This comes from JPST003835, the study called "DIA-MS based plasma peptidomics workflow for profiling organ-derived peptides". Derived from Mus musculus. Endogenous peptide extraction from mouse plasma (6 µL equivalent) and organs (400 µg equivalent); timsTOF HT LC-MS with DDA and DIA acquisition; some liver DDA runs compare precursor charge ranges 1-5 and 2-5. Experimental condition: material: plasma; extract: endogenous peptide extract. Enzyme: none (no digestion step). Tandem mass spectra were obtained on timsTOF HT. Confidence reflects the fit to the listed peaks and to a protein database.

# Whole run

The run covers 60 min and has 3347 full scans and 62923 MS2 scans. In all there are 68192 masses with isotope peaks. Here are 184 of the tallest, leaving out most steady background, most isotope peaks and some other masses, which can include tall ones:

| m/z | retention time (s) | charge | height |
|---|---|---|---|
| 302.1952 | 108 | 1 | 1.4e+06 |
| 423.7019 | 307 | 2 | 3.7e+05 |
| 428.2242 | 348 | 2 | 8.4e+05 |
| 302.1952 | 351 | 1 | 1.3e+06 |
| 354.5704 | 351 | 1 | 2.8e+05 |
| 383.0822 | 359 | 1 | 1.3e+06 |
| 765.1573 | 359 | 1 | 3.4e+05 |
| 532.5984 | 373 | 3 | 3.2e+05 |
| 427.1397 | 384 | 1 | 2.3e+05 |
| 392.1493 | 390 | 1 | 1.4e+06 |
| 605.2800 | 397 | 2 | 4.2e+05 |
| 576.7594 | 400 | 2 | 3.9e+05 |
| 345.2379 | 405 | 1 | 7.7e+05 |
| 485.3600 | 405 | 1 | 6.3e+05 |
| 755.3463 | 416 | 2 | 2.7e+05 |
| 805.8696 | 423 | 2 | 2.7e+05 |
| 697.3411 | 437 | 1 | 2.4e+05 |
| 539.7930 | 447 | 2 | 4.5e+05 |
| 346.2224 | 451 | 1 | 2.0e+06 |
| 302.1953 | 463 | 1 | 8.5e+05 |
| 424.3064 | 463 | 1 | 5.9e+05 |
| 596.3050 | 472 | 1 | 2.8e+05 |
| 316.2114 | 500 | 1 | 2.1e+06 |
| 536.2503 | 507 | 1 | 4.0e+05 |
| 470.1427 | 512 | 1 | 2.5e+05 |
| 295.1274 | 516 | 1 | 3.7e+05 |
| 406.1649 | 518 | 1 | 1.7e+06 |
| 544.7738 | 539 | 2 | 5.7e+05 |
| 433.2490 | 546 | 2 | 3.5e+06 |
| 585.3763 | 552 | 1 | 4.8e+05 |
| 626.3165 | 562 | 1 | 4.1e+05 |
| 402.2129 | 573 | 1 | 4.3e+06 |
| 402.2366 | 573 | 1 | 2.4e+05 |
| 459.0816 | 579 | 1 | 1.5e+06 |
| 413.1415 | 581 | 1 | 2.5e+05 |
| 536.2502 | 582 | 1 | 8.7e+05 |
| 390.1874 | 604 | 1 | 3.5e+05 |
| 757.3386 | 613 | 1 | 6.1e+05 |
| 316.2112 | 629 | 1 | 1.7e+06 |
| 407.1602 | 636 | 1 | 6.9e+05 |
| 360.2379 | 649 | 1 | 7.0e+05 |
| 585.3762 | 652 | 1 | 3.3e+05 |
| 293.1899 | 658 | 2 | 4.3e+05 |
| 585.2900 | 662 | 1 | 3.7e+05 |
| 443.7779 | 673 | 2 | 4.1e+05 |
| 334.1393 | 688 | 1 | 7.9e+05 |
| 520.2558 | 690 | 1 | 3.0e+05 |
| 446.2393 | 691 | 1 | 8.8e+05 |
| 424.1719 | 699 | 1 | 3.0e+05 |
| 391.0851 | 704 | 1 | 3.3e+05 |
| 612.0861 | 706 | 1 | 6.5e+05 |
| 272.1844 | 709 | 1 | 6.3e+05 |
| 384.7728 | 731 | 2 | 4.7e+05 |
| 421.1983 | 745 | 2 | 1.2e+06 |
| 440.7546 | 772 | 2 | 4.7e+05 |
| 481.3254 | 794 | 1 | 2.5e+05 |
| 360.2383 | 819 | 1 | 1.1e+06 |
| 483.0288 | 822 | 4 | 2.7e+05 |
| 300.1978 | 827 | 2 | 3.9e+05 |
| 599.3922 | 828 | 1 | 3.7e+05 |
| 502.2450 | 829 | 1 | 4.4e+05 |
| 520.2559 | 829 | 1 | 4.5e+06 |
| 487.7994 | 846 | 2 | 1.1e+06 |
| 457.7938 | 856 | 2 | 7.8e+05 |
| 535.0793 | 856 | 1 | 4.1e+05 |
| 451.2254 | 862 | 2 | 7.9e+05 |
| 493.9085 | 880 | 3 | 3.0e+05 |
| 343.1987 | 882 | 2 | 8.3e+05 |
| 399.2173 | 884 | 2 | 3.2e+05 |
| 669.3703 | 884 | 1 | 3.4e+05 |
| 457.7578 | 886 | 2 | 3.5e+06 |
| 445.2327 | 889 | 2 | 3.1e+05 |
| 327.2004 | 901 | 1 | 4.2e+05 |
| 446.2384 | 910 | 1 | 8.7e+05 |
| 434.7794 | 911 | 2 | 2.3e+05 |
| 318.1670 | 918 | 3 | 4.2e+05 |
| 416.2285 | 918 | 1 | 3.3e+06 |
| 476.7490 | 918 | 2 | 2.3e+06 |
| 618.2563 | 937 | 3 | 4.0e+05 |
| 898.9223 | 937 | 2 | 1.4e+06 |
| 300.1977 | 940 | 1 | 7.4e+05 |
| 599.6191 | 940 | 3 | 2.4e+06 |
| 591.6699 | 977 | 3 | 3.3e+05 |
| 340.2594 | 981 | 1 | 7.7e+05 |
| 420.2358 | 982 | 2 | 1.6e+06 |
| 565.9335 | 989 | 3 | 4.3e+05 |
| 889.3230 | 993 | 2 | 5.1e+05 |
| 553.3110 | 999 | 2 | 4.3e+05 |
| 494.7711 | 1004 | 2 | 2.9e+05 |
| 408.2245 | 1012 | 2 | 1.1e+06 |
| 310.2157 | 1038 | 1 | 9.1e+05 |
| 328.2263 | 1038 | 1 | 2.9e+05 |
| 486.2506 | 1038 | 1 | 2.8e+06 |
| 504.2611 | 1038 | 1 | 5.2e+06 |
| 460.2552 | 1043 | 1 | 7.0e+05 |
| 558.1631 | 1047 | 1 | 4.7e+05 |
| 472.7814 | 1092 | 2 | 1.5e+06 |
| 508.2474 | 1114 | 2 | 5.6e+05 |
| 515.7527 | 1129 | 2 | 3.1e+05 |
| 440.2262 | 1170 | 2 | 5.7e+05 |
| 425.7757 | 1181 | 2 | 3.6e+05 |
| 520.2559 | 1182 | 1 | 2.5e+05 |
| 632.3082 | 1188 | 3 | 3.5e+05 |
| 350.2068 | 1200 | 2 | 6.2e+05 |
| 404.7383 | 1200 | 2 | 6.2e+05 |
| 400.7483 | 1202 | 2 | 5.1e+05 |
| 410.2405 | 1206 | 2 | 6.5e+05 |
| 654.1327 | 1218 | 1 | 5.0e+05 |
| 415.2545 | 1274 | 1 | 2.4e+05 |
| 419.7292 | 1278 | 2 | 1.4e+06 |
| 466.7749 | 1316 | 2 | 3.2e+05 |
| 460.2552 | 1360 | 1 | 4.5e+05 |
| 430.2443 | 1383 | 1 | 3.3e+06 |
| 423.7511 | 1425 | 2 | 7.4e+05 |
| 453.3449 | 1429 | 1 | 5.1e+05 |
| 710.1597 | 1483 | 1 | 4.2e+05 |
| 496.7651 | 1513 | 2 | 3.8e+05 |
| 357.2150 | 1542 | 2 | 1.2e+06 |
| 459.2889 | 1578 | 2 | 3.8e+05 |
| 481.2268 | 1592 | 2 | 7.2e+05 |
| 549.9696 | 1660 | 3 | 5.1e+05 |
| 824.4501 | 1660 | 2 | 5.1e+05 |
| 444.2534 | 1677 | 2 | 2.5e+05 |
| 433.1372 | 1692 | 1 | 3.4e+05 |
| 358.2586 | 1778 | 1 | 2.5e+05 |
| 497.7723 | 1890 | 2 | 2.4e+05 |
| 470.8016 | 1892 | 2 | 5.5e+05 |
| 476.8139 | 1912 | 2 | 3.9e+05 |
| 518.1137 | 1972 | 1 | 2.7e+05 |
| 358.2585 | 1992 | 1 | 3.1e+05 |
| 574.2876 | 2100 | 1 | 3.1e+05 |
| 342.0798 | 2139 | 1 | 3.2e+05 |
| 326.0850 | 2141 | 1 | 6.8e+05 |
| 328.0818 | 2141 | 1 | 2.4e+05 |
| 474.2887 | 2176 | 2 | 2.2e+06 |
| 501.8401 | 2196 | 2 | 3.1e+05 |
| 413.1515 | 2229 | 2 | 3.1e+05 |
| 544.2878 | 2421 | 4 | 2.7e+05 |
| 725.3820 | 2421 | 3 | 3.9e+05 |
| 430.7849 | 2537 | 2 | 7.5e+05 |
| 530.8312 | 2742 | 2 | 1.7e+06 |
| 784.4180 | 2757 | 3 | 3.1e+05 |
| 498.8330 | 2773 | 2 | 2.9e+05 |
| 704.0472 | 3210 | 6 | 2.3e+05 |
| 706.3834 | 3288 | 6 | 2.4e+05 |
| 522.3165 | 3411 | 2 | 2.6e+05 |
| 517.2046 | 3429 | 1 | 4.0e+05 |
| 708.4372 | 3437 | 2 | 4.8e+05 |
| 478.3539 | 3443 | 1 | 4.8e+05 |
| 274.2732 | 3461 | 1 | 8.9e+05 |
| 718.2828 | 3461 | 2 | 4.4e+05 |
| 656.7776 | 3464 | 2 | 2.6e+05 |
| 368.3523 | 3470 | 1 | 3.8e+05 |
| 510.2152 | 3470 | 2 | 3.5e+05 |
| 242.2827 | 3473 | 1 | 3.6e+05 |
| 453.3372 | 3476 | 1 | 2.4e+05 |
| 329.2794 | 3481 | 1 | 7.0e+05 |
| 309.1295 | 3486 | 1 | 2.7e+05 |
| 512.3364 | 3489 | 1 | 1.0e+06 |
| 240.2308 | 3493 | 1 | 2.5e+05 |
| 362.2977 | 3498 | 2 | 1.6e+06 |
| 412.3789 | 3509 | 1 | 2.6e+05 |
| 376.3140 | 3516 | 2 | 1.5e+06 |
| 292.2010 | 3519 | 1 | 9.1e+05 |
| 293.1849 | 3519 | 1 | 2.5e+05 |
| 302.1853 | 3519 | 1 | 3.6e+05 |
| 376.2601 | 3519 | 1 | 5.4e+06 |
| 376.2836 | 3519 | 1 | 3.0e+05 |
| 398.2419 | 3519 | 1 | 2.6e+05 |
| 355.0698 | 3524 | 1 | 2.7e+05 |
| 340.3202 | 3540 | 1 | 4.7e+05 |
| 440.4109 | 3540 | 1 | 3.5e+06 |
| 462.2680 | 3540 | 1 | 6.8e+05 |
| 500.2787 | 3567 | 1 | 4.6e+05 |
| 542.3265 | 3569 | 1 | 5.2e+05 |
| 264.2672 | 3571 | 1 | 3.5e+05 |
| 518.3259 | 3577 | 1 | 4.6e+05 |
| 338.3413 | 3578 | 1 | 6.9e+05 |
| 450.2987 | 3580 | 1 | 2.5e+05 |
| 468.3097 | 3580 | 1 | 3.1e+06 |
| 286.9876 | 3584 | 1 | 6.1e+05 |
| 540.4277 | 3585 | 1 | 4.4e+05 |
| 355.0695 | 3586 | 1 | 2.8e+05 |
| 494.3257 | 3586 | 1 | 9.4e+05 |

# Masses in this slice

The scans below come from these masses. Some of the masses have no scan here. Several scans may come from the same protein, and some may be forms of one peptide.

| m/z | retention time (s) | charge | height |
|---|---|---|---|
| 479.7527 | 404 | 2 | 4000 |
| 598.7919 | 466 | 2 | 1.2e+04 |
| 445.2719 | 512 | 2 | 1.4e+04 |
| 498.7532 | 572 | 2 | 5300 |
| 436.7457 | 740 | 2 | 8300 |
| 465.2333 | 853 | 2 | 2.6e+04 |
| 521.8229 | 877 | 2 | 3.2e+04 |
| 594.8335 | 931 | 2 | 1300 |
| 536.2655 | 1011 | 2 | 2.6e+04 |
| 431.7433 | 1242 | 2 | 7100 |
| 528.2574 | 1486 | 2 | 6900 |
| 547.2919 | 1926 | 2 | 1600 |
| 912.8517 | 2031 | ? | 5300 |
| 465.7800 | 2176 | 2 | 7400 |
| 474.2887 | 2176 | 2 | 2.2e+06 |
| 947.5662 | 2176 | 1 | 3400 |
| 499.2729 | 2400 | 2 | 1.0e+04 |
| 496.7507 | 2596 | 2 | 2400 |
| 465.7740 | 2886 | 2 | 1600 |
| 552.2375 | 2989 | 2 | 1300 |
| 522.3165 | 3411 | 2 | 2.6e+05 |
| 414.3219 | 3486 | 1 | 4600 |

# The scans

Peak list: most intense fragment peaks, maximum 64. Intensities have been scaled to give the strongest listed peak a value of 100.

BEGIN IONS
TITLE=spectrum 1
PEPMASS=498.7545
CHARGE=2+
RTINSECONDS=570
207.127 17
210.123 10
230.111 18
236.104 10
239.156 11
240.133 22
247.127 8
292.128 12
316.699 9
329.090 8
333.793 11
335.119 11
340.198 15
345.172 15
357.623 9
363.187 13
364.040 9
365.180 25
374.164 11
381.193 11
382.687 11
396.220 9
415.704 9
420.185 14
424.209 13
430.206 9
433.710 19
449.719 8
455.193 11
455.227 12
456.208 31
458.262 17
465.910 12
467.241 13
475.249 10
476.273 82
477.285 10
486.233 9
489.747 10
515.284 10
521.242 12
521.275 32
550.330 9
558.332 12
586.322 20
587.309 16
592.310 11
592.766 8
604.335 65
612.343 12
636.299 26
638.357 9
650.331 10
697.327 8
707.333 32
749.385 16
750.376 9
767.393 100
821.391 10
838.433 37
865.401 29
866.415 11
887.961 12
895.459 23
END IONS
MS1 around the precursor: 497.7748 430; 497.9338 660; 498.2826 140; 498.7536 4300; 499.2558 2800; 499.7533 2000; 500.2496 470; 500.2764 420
Annotation:
- y2, 247.127
- y4, 476.273
- y5, 604.335
- y6, 767.393
- y7, 838.433
- y8, 895.459
- b3, 230.111
- b5, 521.242
- b7, 750.376
- b8, 865.401
- y4-H2O, 458.262
- y5-H2O, 586.322
- y5-NH3, 587.309
- y6-H2O, 749.385
- y7-NH3, 821.391
- b8-H2O 2+, 424.209
- precursor-H2O 2+, 489.747
- int(YQ), 292.128
- int(YQKT), 521.275
Interpretation: TGAYQKTDI
Confidence in the match: 0.99
Source protein: Protein AMBP (Ambp, Q07456)

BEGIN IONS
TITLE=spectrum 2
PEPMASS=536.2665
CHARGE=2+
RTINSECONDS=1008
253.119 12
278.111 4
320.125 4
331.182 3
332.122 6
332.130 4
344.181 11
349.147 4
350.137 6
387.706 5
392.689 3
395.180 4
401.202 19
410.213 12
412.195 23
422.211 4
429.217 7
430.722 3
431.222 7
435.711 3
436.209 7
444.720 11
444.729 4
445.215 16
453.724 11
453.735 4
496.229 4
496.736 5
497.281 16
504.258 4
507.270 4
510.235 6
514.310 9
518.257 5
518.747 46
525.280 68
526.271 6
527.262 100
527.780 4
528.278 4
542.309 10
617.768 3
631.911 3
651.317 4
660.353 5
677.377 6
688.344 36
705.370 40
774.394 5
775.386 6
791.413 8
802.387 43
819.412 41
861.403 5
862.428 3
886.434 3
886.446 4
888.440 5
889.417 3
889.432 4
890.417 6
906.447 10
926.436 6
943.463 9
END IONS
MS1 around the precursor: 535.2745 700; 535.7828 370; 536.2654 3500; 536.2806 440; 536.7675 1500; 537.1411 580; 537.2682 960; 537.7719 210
Annotation:
- y2, 253.119
- y7, 886.446
- y8, 943.463
- b4, 429.217
- b5, 542.309
- b6, 705.370
- b7, 819.412
- b7 2+, 410.213
- b8, 906.447
- b8 2+, 453.724
- y3-H2O, 349.147
- y3-NH3, 350.137
- y8-NH3, 926.436
- b4-NH3, 412.195
- b5-NH3, 525.280
- b6-NH3, 688.344
- b6-H2O 2+, 344.181
- b7-NH3, 802.387
- b7-H2O 2+, 401.202
- b8-H2O, 888.440
- b8-NH3, 889.417
- b8-H2O 2+, 444.720
- b8-NH3 2+, 445.215
- a5, 514.310
- a6, 677.377
- a7, 791.413
- precursor-H2O 2+, 527.262
Interpretation: QGSRIYNSF
Confidence in the match: 0.99
Source protein: NADH dehydrogenase [ubiquinone] 1 alpha subcomplex subunit 10, mitochondrial (Ndufa10, Q99LC3)

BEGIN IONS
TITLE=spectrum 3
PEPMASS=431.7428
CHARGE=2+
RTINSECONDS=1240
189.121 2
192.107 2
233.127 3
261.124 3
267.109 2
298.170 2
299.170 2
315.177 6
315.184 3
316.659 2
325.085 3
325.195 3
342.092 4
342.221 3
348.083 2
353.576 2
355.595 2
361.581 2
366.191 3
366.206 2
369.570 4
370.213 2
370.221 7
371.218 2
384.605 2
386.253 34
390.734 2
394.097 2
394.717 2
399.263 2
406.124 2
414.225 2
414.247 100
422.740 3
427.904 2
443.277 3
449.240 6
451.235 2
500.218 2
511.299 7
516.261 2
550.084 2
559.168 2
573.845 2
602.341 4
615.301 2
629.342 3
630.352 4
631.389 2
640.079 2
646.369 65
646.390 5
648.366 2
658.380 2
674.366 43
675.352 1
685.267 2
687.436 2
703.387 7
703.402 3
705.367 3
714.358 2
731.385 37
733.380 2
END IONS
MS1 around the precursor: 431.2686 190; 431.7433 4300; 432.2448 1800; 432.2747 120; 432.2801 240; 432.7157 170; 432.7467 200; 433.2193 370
Annotation:
- y2, 189.121
- y4, 449.240
- b3, 315.177
- b4, 414.247
- b5, 511.299
- b6, 674.366
- b7, 731.385
- b7 2+, 366.191
- b7-NH3, 714.358
- a4, 386.253
- a6, 646.369
- a7, 703.387
- precursor-H2O 2+, 422.740
- int(PY-CO), 233.127
- int(PY), 261.124
Interpretation: RGTVPYGL
Confidence in the match: 0.98
Source protein: Dedicator of cytokinesis protein 4 (Dock4, P59764)

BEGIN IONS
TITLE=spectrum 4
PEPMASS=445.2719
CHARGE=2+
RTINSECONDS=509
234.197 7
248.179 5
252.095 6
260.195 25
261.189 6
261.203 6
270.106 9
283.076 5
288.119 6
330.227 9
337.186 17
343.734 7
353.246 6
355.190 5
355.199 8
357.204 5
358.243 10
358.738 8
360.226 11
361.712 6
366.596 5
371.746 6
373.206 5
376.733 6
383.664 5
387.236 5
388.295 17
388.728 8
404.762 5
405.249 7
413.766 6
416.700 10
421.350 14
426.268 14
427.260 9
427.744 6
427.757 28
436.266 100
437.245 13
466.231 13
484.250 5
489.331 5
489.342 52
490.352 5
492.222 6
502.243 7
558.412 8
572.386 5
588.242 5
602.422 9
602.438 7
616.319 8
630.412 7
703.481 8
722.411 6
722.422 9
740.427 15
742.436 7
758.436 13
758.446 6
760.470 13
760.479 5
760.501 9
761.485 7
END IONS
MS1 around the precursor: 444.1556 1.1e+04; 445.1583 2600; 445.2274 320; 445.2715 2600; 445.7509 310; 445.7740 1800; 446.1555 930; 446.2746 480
Annotation:
- y2, 260.195
- y3, 388.295
- y4, 489.342
- y5, 602.422
- y6, 703.481
- y7, 760.501
- b3, 288.119
- b5, 502.243
- b7, 758.436
- y7-H2O 2+, 371.746
- b3-H2O, 270.106
- b5-H2O, 484.250
- b7-H2O, 740.427
- precursor-H2O 2+, 436.266
- int(TKK), 358.243
- int(GTLT), 373.206
Interpretation: EGTLTKKL
Confidence in the match: 0.99
Source protein: RNA-binding protein 34 (Rbm34, Q8C5L7)

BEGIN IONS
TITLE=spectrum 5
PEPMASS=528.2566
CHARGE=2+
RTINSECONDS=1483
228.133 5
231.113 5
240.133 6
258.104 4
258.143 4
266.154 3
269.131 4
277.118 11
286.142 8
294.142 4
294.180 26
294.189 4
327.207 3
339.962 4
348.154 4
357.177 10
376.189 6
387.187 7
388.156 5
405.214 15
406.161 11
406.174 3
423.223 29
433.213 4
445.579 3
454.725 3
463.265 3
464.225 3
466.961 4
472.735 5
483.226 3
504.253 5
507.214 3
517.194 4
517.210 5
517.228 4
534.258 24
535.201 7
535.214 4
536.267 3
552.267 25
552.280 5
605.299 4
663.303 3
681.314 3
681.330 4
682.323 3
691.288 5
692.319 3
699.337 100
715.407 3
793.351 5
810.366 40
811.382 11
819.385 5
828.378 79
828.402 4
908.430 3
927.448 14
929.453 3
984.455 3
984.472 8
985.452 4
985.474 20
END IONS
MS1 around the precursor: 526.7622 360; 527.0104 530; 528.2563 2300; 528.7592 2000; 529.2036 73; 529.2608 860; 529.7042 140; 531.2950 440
Annotation:
- y2, 294.180
- y3, 423.223
- y4, 552.267
- y5, 699.337
- y6, 828.378
- y7, 927.448
- y7 2+, 464.225
- y8, 984.472
- b3, 228.133
- b4, 357.177
- b5, 504.253
- y3-H2O, 405.214
- y4-H2O, 534.258
- y5-H2O, 681.330
- y6-H2O, 810.366
- y6-NH3 2+, 406.174
- int(EK-H2O), 240.133
- int(EK), 258.143
- int(EF), 277.118
- int(GVE), 286.142
- int(VEF), 376.189
- int(EEK), 387.187
- int(EFE), 406.161
- int(EFEE), 535.201
Interpretation: AGVEFEEKF
Confidence in the match: 0.99
Source protein: Glutathione S-transferase A3 (Gsta3, P30115) (or a close relative)

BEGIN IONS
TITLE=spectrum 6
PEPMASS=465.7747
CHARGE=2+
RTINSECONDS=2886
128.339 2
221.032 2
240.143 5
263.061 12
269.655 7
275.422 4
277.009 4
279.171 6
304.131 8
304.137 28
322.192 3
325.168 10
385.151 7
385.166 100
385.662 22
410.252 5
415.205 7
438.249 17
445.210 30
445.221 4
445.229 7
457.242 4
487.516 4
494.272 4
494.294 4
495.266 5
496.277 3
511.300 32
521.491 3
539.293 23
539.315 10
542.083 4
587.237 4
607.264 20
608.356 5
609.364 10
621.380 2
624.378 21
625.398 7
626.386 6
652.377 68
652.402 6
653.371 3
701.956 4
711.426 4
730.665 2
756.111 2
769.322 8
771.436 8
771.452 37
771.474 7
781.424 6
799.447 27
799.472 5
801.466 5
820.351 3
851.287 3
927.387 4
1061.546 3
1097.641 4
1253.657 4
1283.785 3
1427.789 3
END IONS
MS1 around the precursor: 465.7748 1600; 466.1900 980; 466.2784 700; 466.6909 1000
Annotation:
- y2, 279.171
- b4, 438.249
- b5, 539.293
- b6, 652.377
- b7, 799.447
- a4, 410.252
- a5, 511.300
- a6, 624.378
- a7, 771.452
Interpretation: (-17.03)-QGLRTLFL
Confidence in the match: 0.98
Source protein: Protein AMBP (Ambp, Q07456)

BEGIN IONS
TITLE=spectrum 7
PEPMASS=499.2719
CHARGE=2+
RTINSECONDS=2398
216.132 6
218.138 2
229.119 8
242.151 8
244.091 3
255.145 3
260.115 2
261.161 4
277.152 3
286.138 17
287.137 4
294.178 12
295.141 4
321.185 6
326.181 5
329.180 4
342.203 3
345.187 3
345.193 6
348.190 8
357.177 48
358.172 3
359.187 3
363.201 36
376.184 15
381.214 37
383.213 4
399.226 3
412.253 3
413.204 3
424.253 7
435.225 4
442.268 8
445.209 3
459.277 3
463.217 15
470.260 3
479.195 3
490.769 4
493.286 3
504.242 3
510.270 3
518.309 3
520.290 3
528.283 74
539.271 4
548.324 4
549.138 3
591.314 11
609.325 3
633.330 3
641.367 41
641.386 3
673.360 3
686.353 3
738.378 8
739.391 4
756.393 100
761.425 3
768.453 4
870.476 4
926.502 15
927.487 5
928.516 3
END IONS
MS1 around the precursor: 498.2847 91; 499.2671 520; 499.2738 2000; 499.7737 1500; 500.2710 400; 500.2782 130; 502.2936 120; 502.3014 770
Annotation:
- y2, 294.178
- y3, 381.214
- y4, 528.283
- y5, 641.367
- y5 2+, 321.185
- y6, 756.393
- y8, 926.502
- b3, 242.151
- b4, 357.177
- b5, 470.260
- y2-NH3, 277.152
- y3-H2O, 363.201
- y4-H2O, 510.270
- y6-H2O, 738.378
- b7-H2O, 686.353
- a4, 329.180
- a5, 442.268
- int(ID), 229.119
- int(IF), 261.161
- int(GID), 286.138
- int(IDI), 342.203
- int(IFS), 348.190
- int(DIF), 376.184
- int(GIDI), 399.226
- int(DIFS), 463.217
Interpretation: AGIDIFSKF
Confidence in the match: 0.98
Source protein: Chloride intracellular channel protein 5 (Clic5, Q8BXK9)

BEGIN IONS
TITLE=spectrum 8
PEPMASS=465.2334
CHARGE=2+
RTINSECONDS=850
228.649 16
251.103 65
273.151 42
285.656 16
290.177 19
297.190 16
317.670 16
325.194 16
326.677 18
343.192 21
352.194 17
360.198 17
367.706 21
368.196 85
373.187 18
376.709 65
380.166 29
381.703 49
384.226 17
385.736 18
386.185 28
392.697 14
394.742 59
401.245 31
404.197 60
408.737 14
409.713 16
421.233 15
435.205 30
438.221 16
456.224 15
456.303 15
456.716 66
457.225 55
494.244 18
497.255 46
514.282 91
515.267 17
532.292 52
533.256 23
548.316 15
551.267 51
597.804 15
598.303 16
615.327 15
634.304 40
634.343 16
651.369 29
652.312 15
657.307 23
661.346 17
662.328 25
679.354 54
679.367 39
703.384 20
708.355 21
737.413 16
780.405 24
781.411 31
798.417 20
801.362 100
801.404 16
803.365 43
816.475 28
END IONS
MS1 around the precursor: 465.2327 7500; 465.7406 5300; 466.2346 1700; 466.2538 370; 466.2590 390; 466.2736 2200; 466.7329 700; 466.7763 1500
Annotation:
- y2, 251.103
- y5, 657.307
- y7, 801.362
- b3, 273.151
- b4, 401.245
- b5, 532.292
- b6, 679.354
- b7, 780.405
- y3-H2O, 380.166
- b4-NH3, 384.226
- b5-H2O, 514.282
- b5-NH3, 515.267
- b6-H2O, 661.346
- b6-NH3, 662.328
- b7-H2O 2+, 381.703
- precursor-H2O 2+, 456.224
- precursor-NH3 2+, 456.716
Interpretation: KGSKMFTM
Confidence in the match: 0.99
Source protein: Rho GTPase-activating protein 42 (Arhgap42, B2RQE8)

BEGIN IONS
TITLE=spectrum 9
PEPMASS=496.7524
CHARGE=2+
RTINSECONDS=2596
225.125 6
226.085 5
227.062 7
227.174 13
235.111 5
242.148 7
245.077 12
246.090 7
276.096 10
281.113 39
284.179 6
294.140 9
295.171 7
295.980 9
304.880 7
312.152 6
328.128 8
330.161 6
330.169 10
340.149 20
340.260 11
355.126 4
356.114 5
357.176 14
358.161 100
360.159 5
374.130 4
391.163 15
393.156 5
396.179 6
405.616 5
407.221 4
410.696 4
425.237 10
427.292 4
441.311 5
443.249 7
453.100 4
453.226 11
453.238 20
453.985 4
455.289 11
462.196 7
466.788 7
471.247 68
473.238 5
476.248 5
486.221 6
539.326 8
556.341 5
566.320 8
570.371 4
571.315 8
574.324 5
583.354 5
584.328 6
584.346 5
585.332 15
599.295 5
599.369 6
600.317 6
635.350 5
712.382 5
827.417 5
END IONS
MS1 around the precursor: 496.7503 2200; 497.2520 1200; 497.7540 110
Annotation:
- y2, 281.113
- y5, 635.350
- b2, 245.077
- b3, 358.161
- b4, 471.247
- b5, 584.328
- b6, 712.382
- b7, 827.417
- y3-H2O, 391.163
- b3-H2O, 340.149
- b4-H2O, 453.238
- b5-H2O, 566.320
- a3, 330.169
- a4, 443.249
- int(LL), 227.174
- int(LQ), 242.148
- int(LLL), 340.260
- int(LQD), 357.176
- int(DLLL), 455.289
Interpretation: EDLLLQDF
Confidence in the match: 0.99
Source protein: Translocon-associated protein subunit gamma (Ssr3, Q9DCF9)

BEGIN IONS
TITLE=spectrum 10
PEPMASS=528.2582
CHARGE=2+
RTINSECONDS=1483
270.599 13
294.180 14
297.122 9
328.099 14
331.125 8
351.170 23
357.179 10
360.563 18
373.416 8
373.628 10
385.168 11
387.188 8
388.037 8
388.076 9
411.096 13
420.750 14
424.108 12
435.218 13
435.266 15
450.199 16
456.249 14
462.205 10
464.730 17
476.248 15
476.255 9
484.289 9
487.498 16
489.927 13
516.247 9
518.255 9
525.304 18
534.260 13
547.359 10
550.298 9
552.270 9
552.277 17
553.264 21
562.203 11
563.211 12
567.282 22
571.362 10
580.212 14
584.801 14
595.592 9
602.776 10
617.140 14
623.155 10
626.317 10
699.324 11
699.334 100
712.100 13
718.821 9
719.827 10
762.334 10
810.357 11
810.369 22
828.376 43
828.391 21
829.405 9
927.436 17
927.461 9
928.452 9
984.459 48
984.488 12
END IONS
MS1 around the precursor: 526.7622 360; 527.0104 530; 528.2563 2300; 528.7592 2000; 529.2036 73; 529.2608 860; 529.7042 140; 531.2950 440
Same precursor as scan 5 and at about the same time. Recurring here: that scan's b4, y2, y4, y5, y6, y7 and y8.
Annotation:
- y2, 294.180
- y4, 552.270
- y5, 699.334
- y6, 828.376
- y7, 927.436
- y8, 984.459
- b4, 357.179
- b7, 762.334
- y4-H2O, 534.260
- y6-H2O, 810.369
- int(EEK), 387.188
Interpretation: AGVEFEEKF
Confidence in the match: 0.99
Source protein: Glutathione S-transferase A3 (Gsta3, P30115) (or a close relative)

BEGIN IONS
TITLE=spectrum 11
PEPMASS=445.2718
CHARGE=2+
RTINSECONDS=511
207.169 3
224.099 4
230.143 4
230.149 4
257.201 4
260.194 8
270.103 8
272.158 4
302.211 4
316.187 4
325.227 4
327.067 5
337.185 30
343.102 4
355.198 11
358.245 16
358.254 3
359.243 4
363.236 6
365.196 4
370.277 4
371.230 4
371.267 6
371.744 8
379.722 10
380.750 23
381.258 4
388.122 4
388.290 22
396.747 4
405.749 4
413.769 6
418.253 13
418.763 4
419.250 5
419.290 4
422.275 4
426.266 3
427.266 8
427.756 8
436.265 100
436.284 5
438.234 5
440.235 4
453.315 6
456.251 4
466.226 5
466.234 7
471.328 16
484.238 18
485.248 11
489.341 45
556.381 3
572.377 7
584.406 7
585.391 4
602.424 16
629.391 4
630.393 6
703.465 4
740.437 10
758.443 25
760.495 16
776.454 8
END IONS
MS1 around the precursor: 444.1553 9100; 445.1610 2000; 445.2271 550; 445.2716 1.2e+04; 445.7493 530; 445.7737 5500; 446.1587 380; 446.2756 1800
The same precursor as scan 4 and at about the same time. Shared peaks include that scan's b7, y2, y3, y4, y5, y6 and y7.
Annotation:
- y2, 260.194
- y3, 388.290
- y4, 489.341
- y5, 602.424
- y6, 703.465
- y7, 760.495
- y7 2+, 380.750
- b7, 758.443
- b7 2+, 379.722
- y3-NH3, 371.267
- y4-H2O, 471.328
- y5-H2O, 584.406
- y5-NH3, 585.391
- y7-H2O 2+, 371.744
- b3-H2O, 270.103
- b5-H2O, 484.238
- b7-H2O, 740.437
- precursor-H2O 2+, 436.265
- int(TK), 230.149
- int(GTL), 272.158
- int(TLT), 316.187
- int(TKK), 358.245
Interpretation: EGTLTKKL
Confidence in the match: 0.99
Source protein: RNA-binding protein 34 (Rbm34, Q8C5L7)

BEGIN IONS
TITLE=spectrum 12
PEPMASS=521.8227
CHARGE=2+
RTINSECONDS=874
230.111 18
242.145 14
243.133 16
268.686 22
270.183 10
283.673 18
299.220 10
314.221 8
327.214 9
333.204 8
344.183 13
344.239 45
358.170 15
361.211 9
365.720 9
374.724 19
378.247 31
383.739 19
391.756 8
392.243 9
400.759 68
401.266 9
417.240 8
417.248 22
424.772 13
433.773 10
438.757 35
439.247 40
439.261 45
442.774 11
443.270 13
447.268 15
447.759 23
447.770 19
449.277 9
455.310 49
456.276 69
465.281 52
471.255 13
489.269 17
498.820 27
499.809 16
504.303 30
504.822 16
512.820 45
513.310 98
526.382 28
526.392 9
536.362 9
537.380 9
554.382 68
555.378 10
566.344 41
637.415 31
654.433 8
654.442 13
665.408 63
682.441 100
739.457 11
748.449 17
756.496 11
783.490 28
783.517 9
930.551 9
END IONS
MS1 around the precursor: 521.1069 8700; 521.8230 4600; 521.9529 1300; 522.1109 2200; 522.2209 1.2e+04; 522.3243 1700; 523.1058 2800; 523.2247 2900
Annotation:
- y3, 361.211
- y4, 489.269
- b3, 327.214
- b4, 455.310
- b5, 554.382
- b6, 682.441
- b7, 783.490
- b7 2+, 392.243
- b8 2+, 456.276
- y2-NH3, 243.133
- y3-NH3, 344.183
- y4-H2O, 471.255
- b5-H2O, 536.362
- b5-H2O 2+, 268.686
- b6-NH3, 665.408
- b6-NH3 2+, 333.204
- b7-NH3 2+, 383.739
- b8-H2O 2+, 447.268
- b8-NH3 2+, 447.759
- a3, 299.220
- a5, 526.382
- a6, 654.442
- precursor-H2O 2+, 512.820
- precursor-NH3 2+, 513.310
Interpretation: RGLKVQTQL
Confidence in the match: 0.99
Source protein: UAP56-interacting factor (Fyttd1, Q91Z49)

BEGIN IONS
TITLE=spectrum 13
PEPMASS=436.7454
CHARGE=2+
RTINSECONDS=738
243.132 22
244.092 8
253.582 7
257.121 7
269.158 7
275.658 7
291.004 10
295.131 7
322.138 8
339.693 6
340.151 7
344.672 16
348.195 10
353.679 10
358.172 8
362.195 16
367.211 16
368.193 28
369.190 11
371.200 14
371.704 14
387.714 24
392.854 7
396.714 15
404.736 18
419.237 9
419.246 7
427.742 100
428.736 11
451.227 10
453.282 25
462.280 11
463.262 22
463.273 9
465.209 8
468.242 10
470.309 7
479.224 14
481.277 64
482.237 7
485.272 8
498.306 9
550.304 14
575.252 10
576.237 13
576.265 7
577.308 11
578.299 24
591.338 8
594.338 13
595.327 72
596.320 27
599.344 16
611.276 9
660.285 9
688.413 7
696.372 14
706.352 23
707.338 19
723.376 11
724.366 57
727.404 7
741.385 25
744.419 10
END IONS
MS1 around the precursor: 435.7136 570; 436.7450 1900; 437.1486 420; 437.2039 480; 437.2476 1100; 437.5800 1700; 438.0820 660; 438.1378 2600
Annotation:
- y7, 744.419
- b3, 257.121
- b5, 498.306
- b7, 741.385
- b7 2+, 371.200
- y2-H2O, 243.132
- y5-NH3, 599.344
- y7-NH3, 727.404
- b4-H2O, 367.211
- b4-NH3, 368.193
- b5-NH3, 481.277
- b6-H2O, 594.338
- b6-NH3, 595.327
- b7-H2O, 723.376
- b7-NH3, 724.366
- b7-H2O 2+, 362.195
- a5, 470.309
- precursor-H2O 2+, 427.742
- int(NE), 244.092
- int(KINE), 485.272
Interpretation: QGAKINEI
Confidence in the match: 0.65
Source protein: Poly(rC)-binding protein 2 (Pcbp2, Q61990), if the peptide is right

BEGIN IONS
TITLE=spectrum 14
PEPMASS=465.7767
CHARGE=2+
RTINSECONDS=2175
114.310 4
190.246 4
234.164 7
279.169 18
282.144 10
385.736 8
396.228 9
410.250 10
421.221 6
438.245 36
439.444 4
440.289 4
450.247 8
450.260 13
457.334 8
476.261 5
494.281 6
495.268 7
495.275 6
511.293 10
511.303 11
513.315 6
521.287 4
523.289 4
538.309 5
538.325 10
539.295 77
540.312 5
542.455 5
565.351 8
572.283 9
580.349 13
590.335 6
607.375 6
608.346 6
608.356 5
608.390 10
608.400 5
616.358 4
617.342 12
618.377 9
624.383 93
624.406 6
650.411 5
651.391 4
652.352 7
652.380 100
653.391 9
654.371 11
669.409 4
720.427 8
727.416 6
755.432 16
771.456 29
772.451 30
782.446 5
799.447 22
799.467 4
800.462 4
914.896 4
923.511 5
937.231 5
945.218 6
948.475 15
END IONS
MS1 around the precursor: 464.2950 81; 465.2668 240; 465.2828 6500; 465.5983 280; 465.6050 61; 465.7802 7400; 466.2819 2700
The same precursor as scan 6, but 12 min earlier. Recurring here: that scan's b4, b5, b6, b7 and y2.
Annotation:
- y2, 279.169
- b3, 282.144
- b4, 438.245
- b5, 539.295
- b6, 652.380
- b7, 799.447
- b4-NH3, 421.221
- b5-H2O, 521.287
- a4, 410.250
- a6, 624.383
- a7, 771.456
Interpretation: (-17.03)-QGLRTLFL
Confidence in the match: 0.98
Source protein: Protein AMBP (Ambp, Q07456)

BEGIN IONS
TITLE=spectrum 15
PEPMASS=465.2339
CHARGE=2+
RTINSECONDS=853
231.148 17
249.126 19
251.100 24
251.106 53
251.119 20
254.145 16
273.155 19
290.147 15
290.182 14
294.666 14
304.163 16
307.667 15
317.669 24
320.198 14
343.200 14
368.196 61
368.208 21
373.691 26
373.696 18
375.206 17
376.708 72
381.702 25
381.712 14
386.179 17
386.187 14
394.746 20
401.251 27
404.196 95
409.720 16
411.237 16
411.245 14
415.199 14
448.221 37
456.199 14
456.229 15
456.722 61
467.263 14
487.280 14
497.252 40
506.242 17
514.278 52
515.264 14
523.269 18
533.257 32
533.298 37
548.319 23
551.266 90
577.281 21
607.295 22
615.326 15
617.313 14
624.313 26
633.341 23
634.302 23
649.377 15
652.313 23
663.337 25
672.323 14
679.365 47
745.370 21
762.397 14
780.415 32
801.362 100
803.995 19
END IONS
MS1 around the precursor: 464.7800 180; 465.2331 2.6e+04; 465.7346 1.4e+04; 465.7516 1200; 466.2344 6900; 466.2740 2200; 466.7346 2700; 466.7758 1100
The same precursor as scan 8 and at about the same time. Shared peaks include that scan's b3, b4, b6, b7, y2 and y7.
Annotation:
- y2, 251.106
- y7, 801.362
- b3, 273.155
- b4, 401.251
- b6, 679.365
- b7, 780.415
- b5-H2O, 514.278
- b5-NH3, 515.264
- b7-H2O, 762.397
- b7-H2O 2+, 381.702
- precursor-H2O 2+, 456.229
- precursor-NH3 2+, 456.722
- int(GSKM), 404.196
Interpretation: KGSKMFTM
Confidence in the match: 0.95
Source protein: Rho GTPase-activating protein 42 (Arhgap42, B2RQE8)

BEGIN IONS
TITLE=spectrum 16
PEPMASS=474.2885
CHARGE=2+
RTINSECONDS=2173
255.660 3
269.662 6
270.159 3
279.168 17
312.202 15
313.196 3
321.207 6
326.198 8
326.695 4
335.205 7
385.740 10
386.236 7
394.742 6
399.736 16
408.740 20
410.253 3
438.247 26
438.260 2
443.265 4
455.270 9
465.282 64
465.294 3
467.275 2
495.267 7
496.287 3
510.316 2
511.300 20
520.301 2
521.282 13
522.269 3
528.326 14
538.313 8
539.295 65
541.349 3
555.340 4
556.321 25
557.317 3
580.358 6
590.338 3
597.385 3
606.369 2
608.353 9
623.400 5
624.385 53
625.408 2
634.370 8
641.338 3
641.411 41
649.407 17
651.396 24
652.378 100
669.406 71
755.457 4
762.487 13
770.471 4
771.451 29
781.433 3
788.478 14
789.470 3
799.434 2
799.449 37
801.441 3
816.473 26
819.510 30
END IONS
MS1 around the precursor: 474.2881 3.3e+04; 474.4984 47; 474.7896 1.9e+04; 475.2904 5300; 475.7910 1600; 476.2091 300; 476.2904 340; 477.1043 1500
Relative to scan 14, this peptide measures about 17.02 Da heavier. Shared peaks include scan 14's y2. Shifted by that mass: that scan's b4 to 455.270, b5 to 556.321, b6 to 669.406, b7 to 816.473.
Annotation:
- y2, 279.168
- y5, 649.407
- y6, 762.487
- y7, 819.510
- y7 2+, 410.253
- b4, 455.270
- b5, 556.321
- b6, 669.406
- b6 2+, 335.205
- b7, 816.473
- b7 2+, 408.740
- b4-NH3, 438.247
- b5-H2O, 538.313
- b5-NH3, 539.295
- b5-H2O 2+, 269.662
- b6-H2O, 651.396
- b6-NH3, 652.378
- b6-H2O 2+, 326.198
- b6-NH3 2+, 326.695
- b7-NH3, 799.449
- b7-H2O 2+, 399.736
- a5, 528.326
- a6, 641.411
- a7, 788.478
- precursor-H2O 2+, 465.282
Interpretation: QGLRTLFL
Confidence in the match: 0.99
Source protein: Protein AMBP (Ambp, Q07456)

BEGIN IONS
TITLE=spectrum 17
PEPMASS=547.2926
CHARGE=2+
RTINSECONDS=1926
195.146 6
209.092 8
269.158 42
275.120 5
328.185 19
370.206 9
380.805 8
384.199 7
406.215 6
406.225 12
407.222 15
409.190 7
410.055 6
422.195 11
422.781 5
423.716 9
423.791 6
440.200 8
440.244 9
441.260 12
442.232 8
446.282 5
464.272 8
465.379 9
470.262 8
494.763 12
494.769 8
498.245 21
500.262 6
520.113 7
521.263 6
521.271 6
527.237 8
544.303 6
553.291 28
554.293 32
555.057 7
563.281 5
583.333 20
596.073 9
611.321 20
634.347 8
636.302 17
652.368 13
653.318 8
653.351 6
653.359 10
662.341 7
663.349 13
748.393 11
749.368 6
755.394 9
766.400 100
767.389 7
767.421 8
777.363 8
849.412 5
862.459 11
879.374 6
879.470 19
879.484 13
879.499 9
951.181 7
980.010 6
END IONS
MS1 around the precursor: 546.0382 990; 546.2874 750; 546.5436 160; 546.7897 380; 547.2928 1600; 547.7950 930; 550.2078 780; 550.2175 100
Annotation:
- y2, 269.158
- y3, 406.215
- y4, 553.291
- y5, 652.368
- y6, 766.400
- y7, 879.484
- y7 2+, 440.244
- b3, 328.185
- b4, 442.232
- y6-NH3, 749.368
- y7-NH3, 862.459
- int(FHH), 422.195
- int(NVFH), 498.245
- int(VFHH), 521.263
Interpretation: DVINVFHHL
Confidence in the match: 0.98
Source protein: Cyclin-L1 (Ccnl1, Q52KE7)

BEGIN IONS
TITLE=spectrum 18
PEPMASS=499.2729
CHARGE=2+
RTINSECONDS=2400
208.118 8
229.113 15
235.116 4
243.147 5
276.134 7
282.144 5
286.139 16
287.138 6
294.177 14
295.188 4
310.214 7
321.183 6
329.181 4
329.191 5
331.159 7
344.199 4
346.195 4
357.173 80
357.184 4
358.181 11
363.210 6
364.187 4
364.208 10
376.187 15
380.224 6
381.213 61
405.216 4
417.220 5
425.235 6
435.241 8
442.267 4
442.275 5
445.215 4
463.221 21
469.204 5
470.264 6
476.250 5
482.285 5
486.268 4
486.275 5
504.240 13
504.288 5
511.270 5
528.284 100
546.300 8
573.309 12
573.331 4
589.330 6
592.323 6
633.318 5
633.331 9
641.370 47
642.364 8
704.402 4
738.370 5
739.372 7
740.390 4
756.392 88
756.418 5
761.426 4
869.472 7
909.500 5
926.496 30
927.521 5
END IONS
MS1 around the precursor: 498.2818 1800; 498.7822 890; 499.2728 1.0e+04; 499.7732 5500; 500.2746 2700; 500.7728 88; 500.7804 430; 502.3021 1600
The same precursor as scan 7 and at about the same time. The peaks in common include scan 7's b5, y2, y3, y4, y5, y5 2+, y6 and y8.
Annotation:
- y2, 294.177
- y3, 381.213
- y4, 528.284
- y5, 641.370
- y5 2+, 321.183
- y6, 756.392
- y7, 869.472
- y7 2+, 435.241
- y8, 926.496
- b4, 357.173
- b5, 470.264
- y3-H2O, 363.210
- y3-NH3, 364.187
- y6-H2O, 738.370
- y6-NH3, 739.372
- a4, 329.181
- a5, 442.267
- int(GID), 286.139
- int(DIF), 376.187
- int(DIFS), 463.221
Interpretation: AGIDIFSKF
Confidence in the match: 0.99
Source protein: Chloride intracellular channel protein 5 (Clic5, Q8BXK9)

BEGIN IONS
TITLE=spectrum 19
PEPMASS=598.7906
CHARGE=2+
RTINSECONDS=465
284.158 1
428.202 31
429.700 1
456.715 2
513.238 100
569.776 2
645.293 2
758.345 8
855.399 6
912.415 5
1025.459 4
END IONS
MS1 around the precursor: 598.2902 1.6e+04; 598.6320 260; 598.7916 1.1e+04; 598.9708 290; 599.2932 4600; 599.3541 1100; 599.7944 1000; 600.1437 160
Annotation: no assignments
Interpretation: no confident match

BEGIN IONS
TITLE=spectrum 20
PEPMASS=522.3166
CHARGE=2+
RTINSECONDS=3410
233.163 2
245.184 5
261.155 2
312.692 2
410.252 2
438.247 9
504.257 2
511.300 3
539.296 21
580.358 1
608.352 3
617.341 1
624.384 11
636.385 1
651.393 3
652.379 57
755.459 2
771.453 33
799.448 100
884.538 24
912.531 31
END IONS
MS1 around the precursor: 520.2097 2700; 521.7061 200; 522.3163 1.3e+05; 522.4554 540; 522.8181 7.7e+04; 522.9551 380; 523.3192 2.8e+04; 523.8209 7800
Relative to scan 14, this peptide measures about 113.08 Da heavier. Recurring here: scan 14's b4, b5, b6 and b7.
Annotation:
- y2, 245.184
- b4, 438.247
- b5, 539.296
- b6, 652.379
- b7, 799.448
- b8, 912.531
- a4, 410.252
- a5, 511.300
- a6, 624.384
- a7, 771.453
- a8, 884.538
Interpretation: (-17.03)-QGLRTLFLL
Confidence in the match: 0.99
Source protein: Protein AMBP (Ambp, Q07456)

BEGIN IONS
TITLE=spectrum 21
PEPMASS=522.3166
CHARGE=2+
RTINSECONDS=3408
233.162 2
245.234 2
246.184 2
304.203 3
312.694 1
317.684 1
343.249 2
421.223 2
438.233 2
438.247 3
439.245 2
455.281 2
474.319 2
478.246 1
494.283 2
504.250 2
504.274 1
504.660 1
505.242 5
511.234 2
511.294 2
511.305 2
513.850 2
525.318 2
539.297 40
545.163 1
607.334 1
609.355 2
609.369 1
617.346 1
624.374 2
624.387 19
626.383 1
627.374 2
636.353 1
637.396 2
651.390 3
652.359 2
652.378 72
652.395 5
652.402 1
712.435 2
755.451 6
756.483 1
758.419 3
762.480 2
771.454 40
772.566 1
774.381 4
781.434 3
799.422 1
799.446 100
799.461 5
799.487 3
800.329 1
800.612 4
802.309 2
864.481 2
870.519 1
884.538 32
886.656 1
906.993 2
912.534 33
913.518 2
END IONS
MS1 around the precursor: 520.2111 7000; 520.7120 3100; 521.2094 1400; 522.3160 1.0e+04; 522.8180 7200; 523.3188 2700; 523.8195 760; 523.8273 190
The same precursor as scan 20 and at about the same time. Shared peaks include scan 20's b4, b5, b6, b7 and b8.
Annotation:
- y6, 762.480
- b4, 438.247
- b5, 539.297
- b6, 652.378
- b7, 799.446
- b8, 912.534
- b4-NH3, 421.223
- b6-H2O 2+, 317.684
- b7-H2O, 781.434
- a6, 624.387
- a7, 771.454
- a8, 884.538
Interpretation: (-17.03)-QGLRTLFLL
Confidence in the match: 0.99
Source protein: Protein AMBP (Ambp, Q07456)

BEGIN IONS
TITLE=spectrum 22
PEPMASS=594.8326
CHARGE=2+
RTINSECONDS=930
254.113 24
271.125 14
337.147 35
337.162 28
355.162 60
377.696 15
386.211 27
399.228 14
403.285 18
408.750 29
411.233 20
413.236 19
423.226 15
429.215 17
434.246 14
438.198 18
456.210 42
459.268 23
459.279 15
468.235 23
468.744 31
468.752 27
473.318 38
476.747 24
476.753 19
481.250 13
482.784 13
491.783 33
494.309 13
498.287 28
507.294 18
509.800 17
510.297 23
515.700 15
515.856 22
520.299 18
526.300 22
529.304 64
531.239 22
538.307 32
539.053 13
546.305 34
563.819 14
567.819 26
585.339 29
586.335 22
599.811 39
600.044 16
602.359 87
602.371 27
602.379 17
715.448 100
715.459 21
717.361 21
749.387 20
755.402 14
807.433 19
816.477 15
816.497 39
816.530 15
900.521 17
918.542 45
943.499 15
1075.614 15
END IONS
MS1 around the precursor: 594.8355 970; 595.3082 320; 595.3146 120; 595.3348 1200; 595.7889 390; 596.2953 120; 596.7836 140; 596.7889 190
Annotation:
- y4, 473.318
- y5, 602.359
- y6, 715.448
- y7, 816.497
- y7 2+, 408.750
- y8 2+, 459.279
- y9 2+, 509.800
- y10, 1075.614
- y10 2+, 538.307
- y5-NH3, 585.339
- y8-NH3, 900.521
- y10-H2O 2+, 529.304
- b3-H2O, 254.113
- b4-H2O, 355.162
- b5-H2O, 456.210
Interpretation: (+42.01)-AGTTTIEAVKR
Confidence in the match: 0.99
Source protein: Tropomyosin 3, related sequence 7 (Tpm3-rs7, D3Z2H9)

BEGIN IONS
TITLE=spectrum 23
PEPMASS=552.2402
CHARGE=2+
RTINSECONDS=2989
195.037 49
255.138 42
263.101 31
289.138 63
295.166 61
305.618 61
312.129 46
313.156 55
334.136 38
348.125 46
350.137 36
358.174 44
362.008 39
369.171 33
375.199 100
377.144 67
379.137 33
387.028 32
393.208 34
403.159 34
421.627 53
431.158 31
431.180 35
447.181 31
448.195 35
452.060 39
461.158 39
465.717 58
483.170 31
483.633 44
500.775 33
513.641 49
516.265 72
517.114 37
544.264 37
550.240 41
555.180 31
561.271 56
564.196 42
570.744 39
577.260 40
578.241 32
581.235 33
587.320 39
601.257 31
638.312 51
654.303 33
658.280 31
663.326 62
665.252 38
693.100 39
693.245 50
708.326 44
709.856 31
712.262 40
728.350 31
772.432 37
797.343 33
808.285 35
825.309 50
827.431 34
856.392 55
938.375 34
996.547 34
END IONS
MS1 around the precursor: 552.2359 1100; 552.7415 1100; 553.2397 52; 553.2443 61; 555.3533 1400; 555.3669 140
Annotation:
- y3, 393.208
- b2, 263.101
- b7, 825.309
- b8, 938.375
- y5-H2O, 561.271
- b6-H2O, 693.245
- b7-NH3, 808.285
Interpretation: DFFDDANLF
Confidence in the match: 0.30
Alternative assignments: DDFGEFNLF (confidence 0.30)
Different peptides fit this precursor.

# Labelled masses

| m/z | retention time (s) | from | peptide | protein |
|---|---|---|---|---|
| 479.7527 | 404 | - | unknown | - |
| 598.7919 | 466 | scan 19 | unknown | - |
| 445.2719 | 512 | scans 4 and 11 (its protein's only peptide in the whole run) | EGTLTKKL | Rbm34 (rests on one peptide) |
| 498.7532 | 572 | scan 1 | TGAYQKTDI | Ambp |
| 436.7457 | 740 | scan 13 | QGAKINEI (uncertain) | Pcbp2, if the peptide is right |
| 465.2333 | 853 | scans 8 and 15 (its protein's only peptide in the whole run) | KGSKMFTM | Arhgap42 (rests on one peptide) |
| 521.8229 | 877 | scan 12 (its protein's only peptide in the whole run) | RGLKVQTQL | Fyttd1 (rests on one peptide) |
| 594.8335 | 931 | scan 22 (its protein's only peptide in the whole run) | (+42.01)-AGTTTIEAVKR | Tpm3-rs7 (rests on one peptide) |
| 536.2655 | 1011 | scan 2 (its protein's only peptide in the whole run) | QGSRIYNSF | Ndufa10 (rests on one peptide) |
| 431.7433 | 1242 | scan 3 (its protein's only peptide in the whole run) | RGTVPYGL | Dock4 (rests on one peptide) |
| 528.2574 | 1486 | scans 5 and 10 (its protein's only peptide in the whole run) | AGVEFEEKF | Gsta3 (or a close relative) (rests on one peptide) |
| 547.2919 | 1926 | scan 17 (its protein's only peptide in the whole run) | DVINVFHHL | Ccnl1 (rests on one peptide) |
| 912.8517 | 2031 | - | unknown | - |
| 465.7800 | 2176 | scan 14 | (-17.03)-QGLRTLFL | Ambp |
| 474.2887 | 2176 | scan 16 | QGLRTLFL | Ambp |
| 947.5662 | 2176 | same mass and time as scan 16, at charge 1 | QGLRTLFL | Ambp |
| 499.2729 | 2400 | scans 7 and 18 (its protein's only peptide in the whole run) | AGIDIFSKF | Clic5 (rests on one peptide) |
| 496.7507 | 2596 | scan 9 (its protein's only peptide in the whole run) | EDLLLQDF | Ssr3 (rests on one peptide) |
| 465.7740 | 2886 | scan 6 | (-17.03)-QGLRTLFL | Ambp |
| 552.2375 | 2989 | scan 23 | DFFDDANLF (only a guess) | - |
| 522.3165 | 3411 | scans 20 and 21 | (-17.03)-QGLRTLFLL | Ambp |
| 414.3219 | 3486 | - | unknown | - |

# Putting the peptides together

- Scans 1, 6, 14, 16, 20 and 21: 3 peptides of Protein AMBP (Ambp, Q07456). These scans cover residues 2-10 and 94-102 of its 349 residues.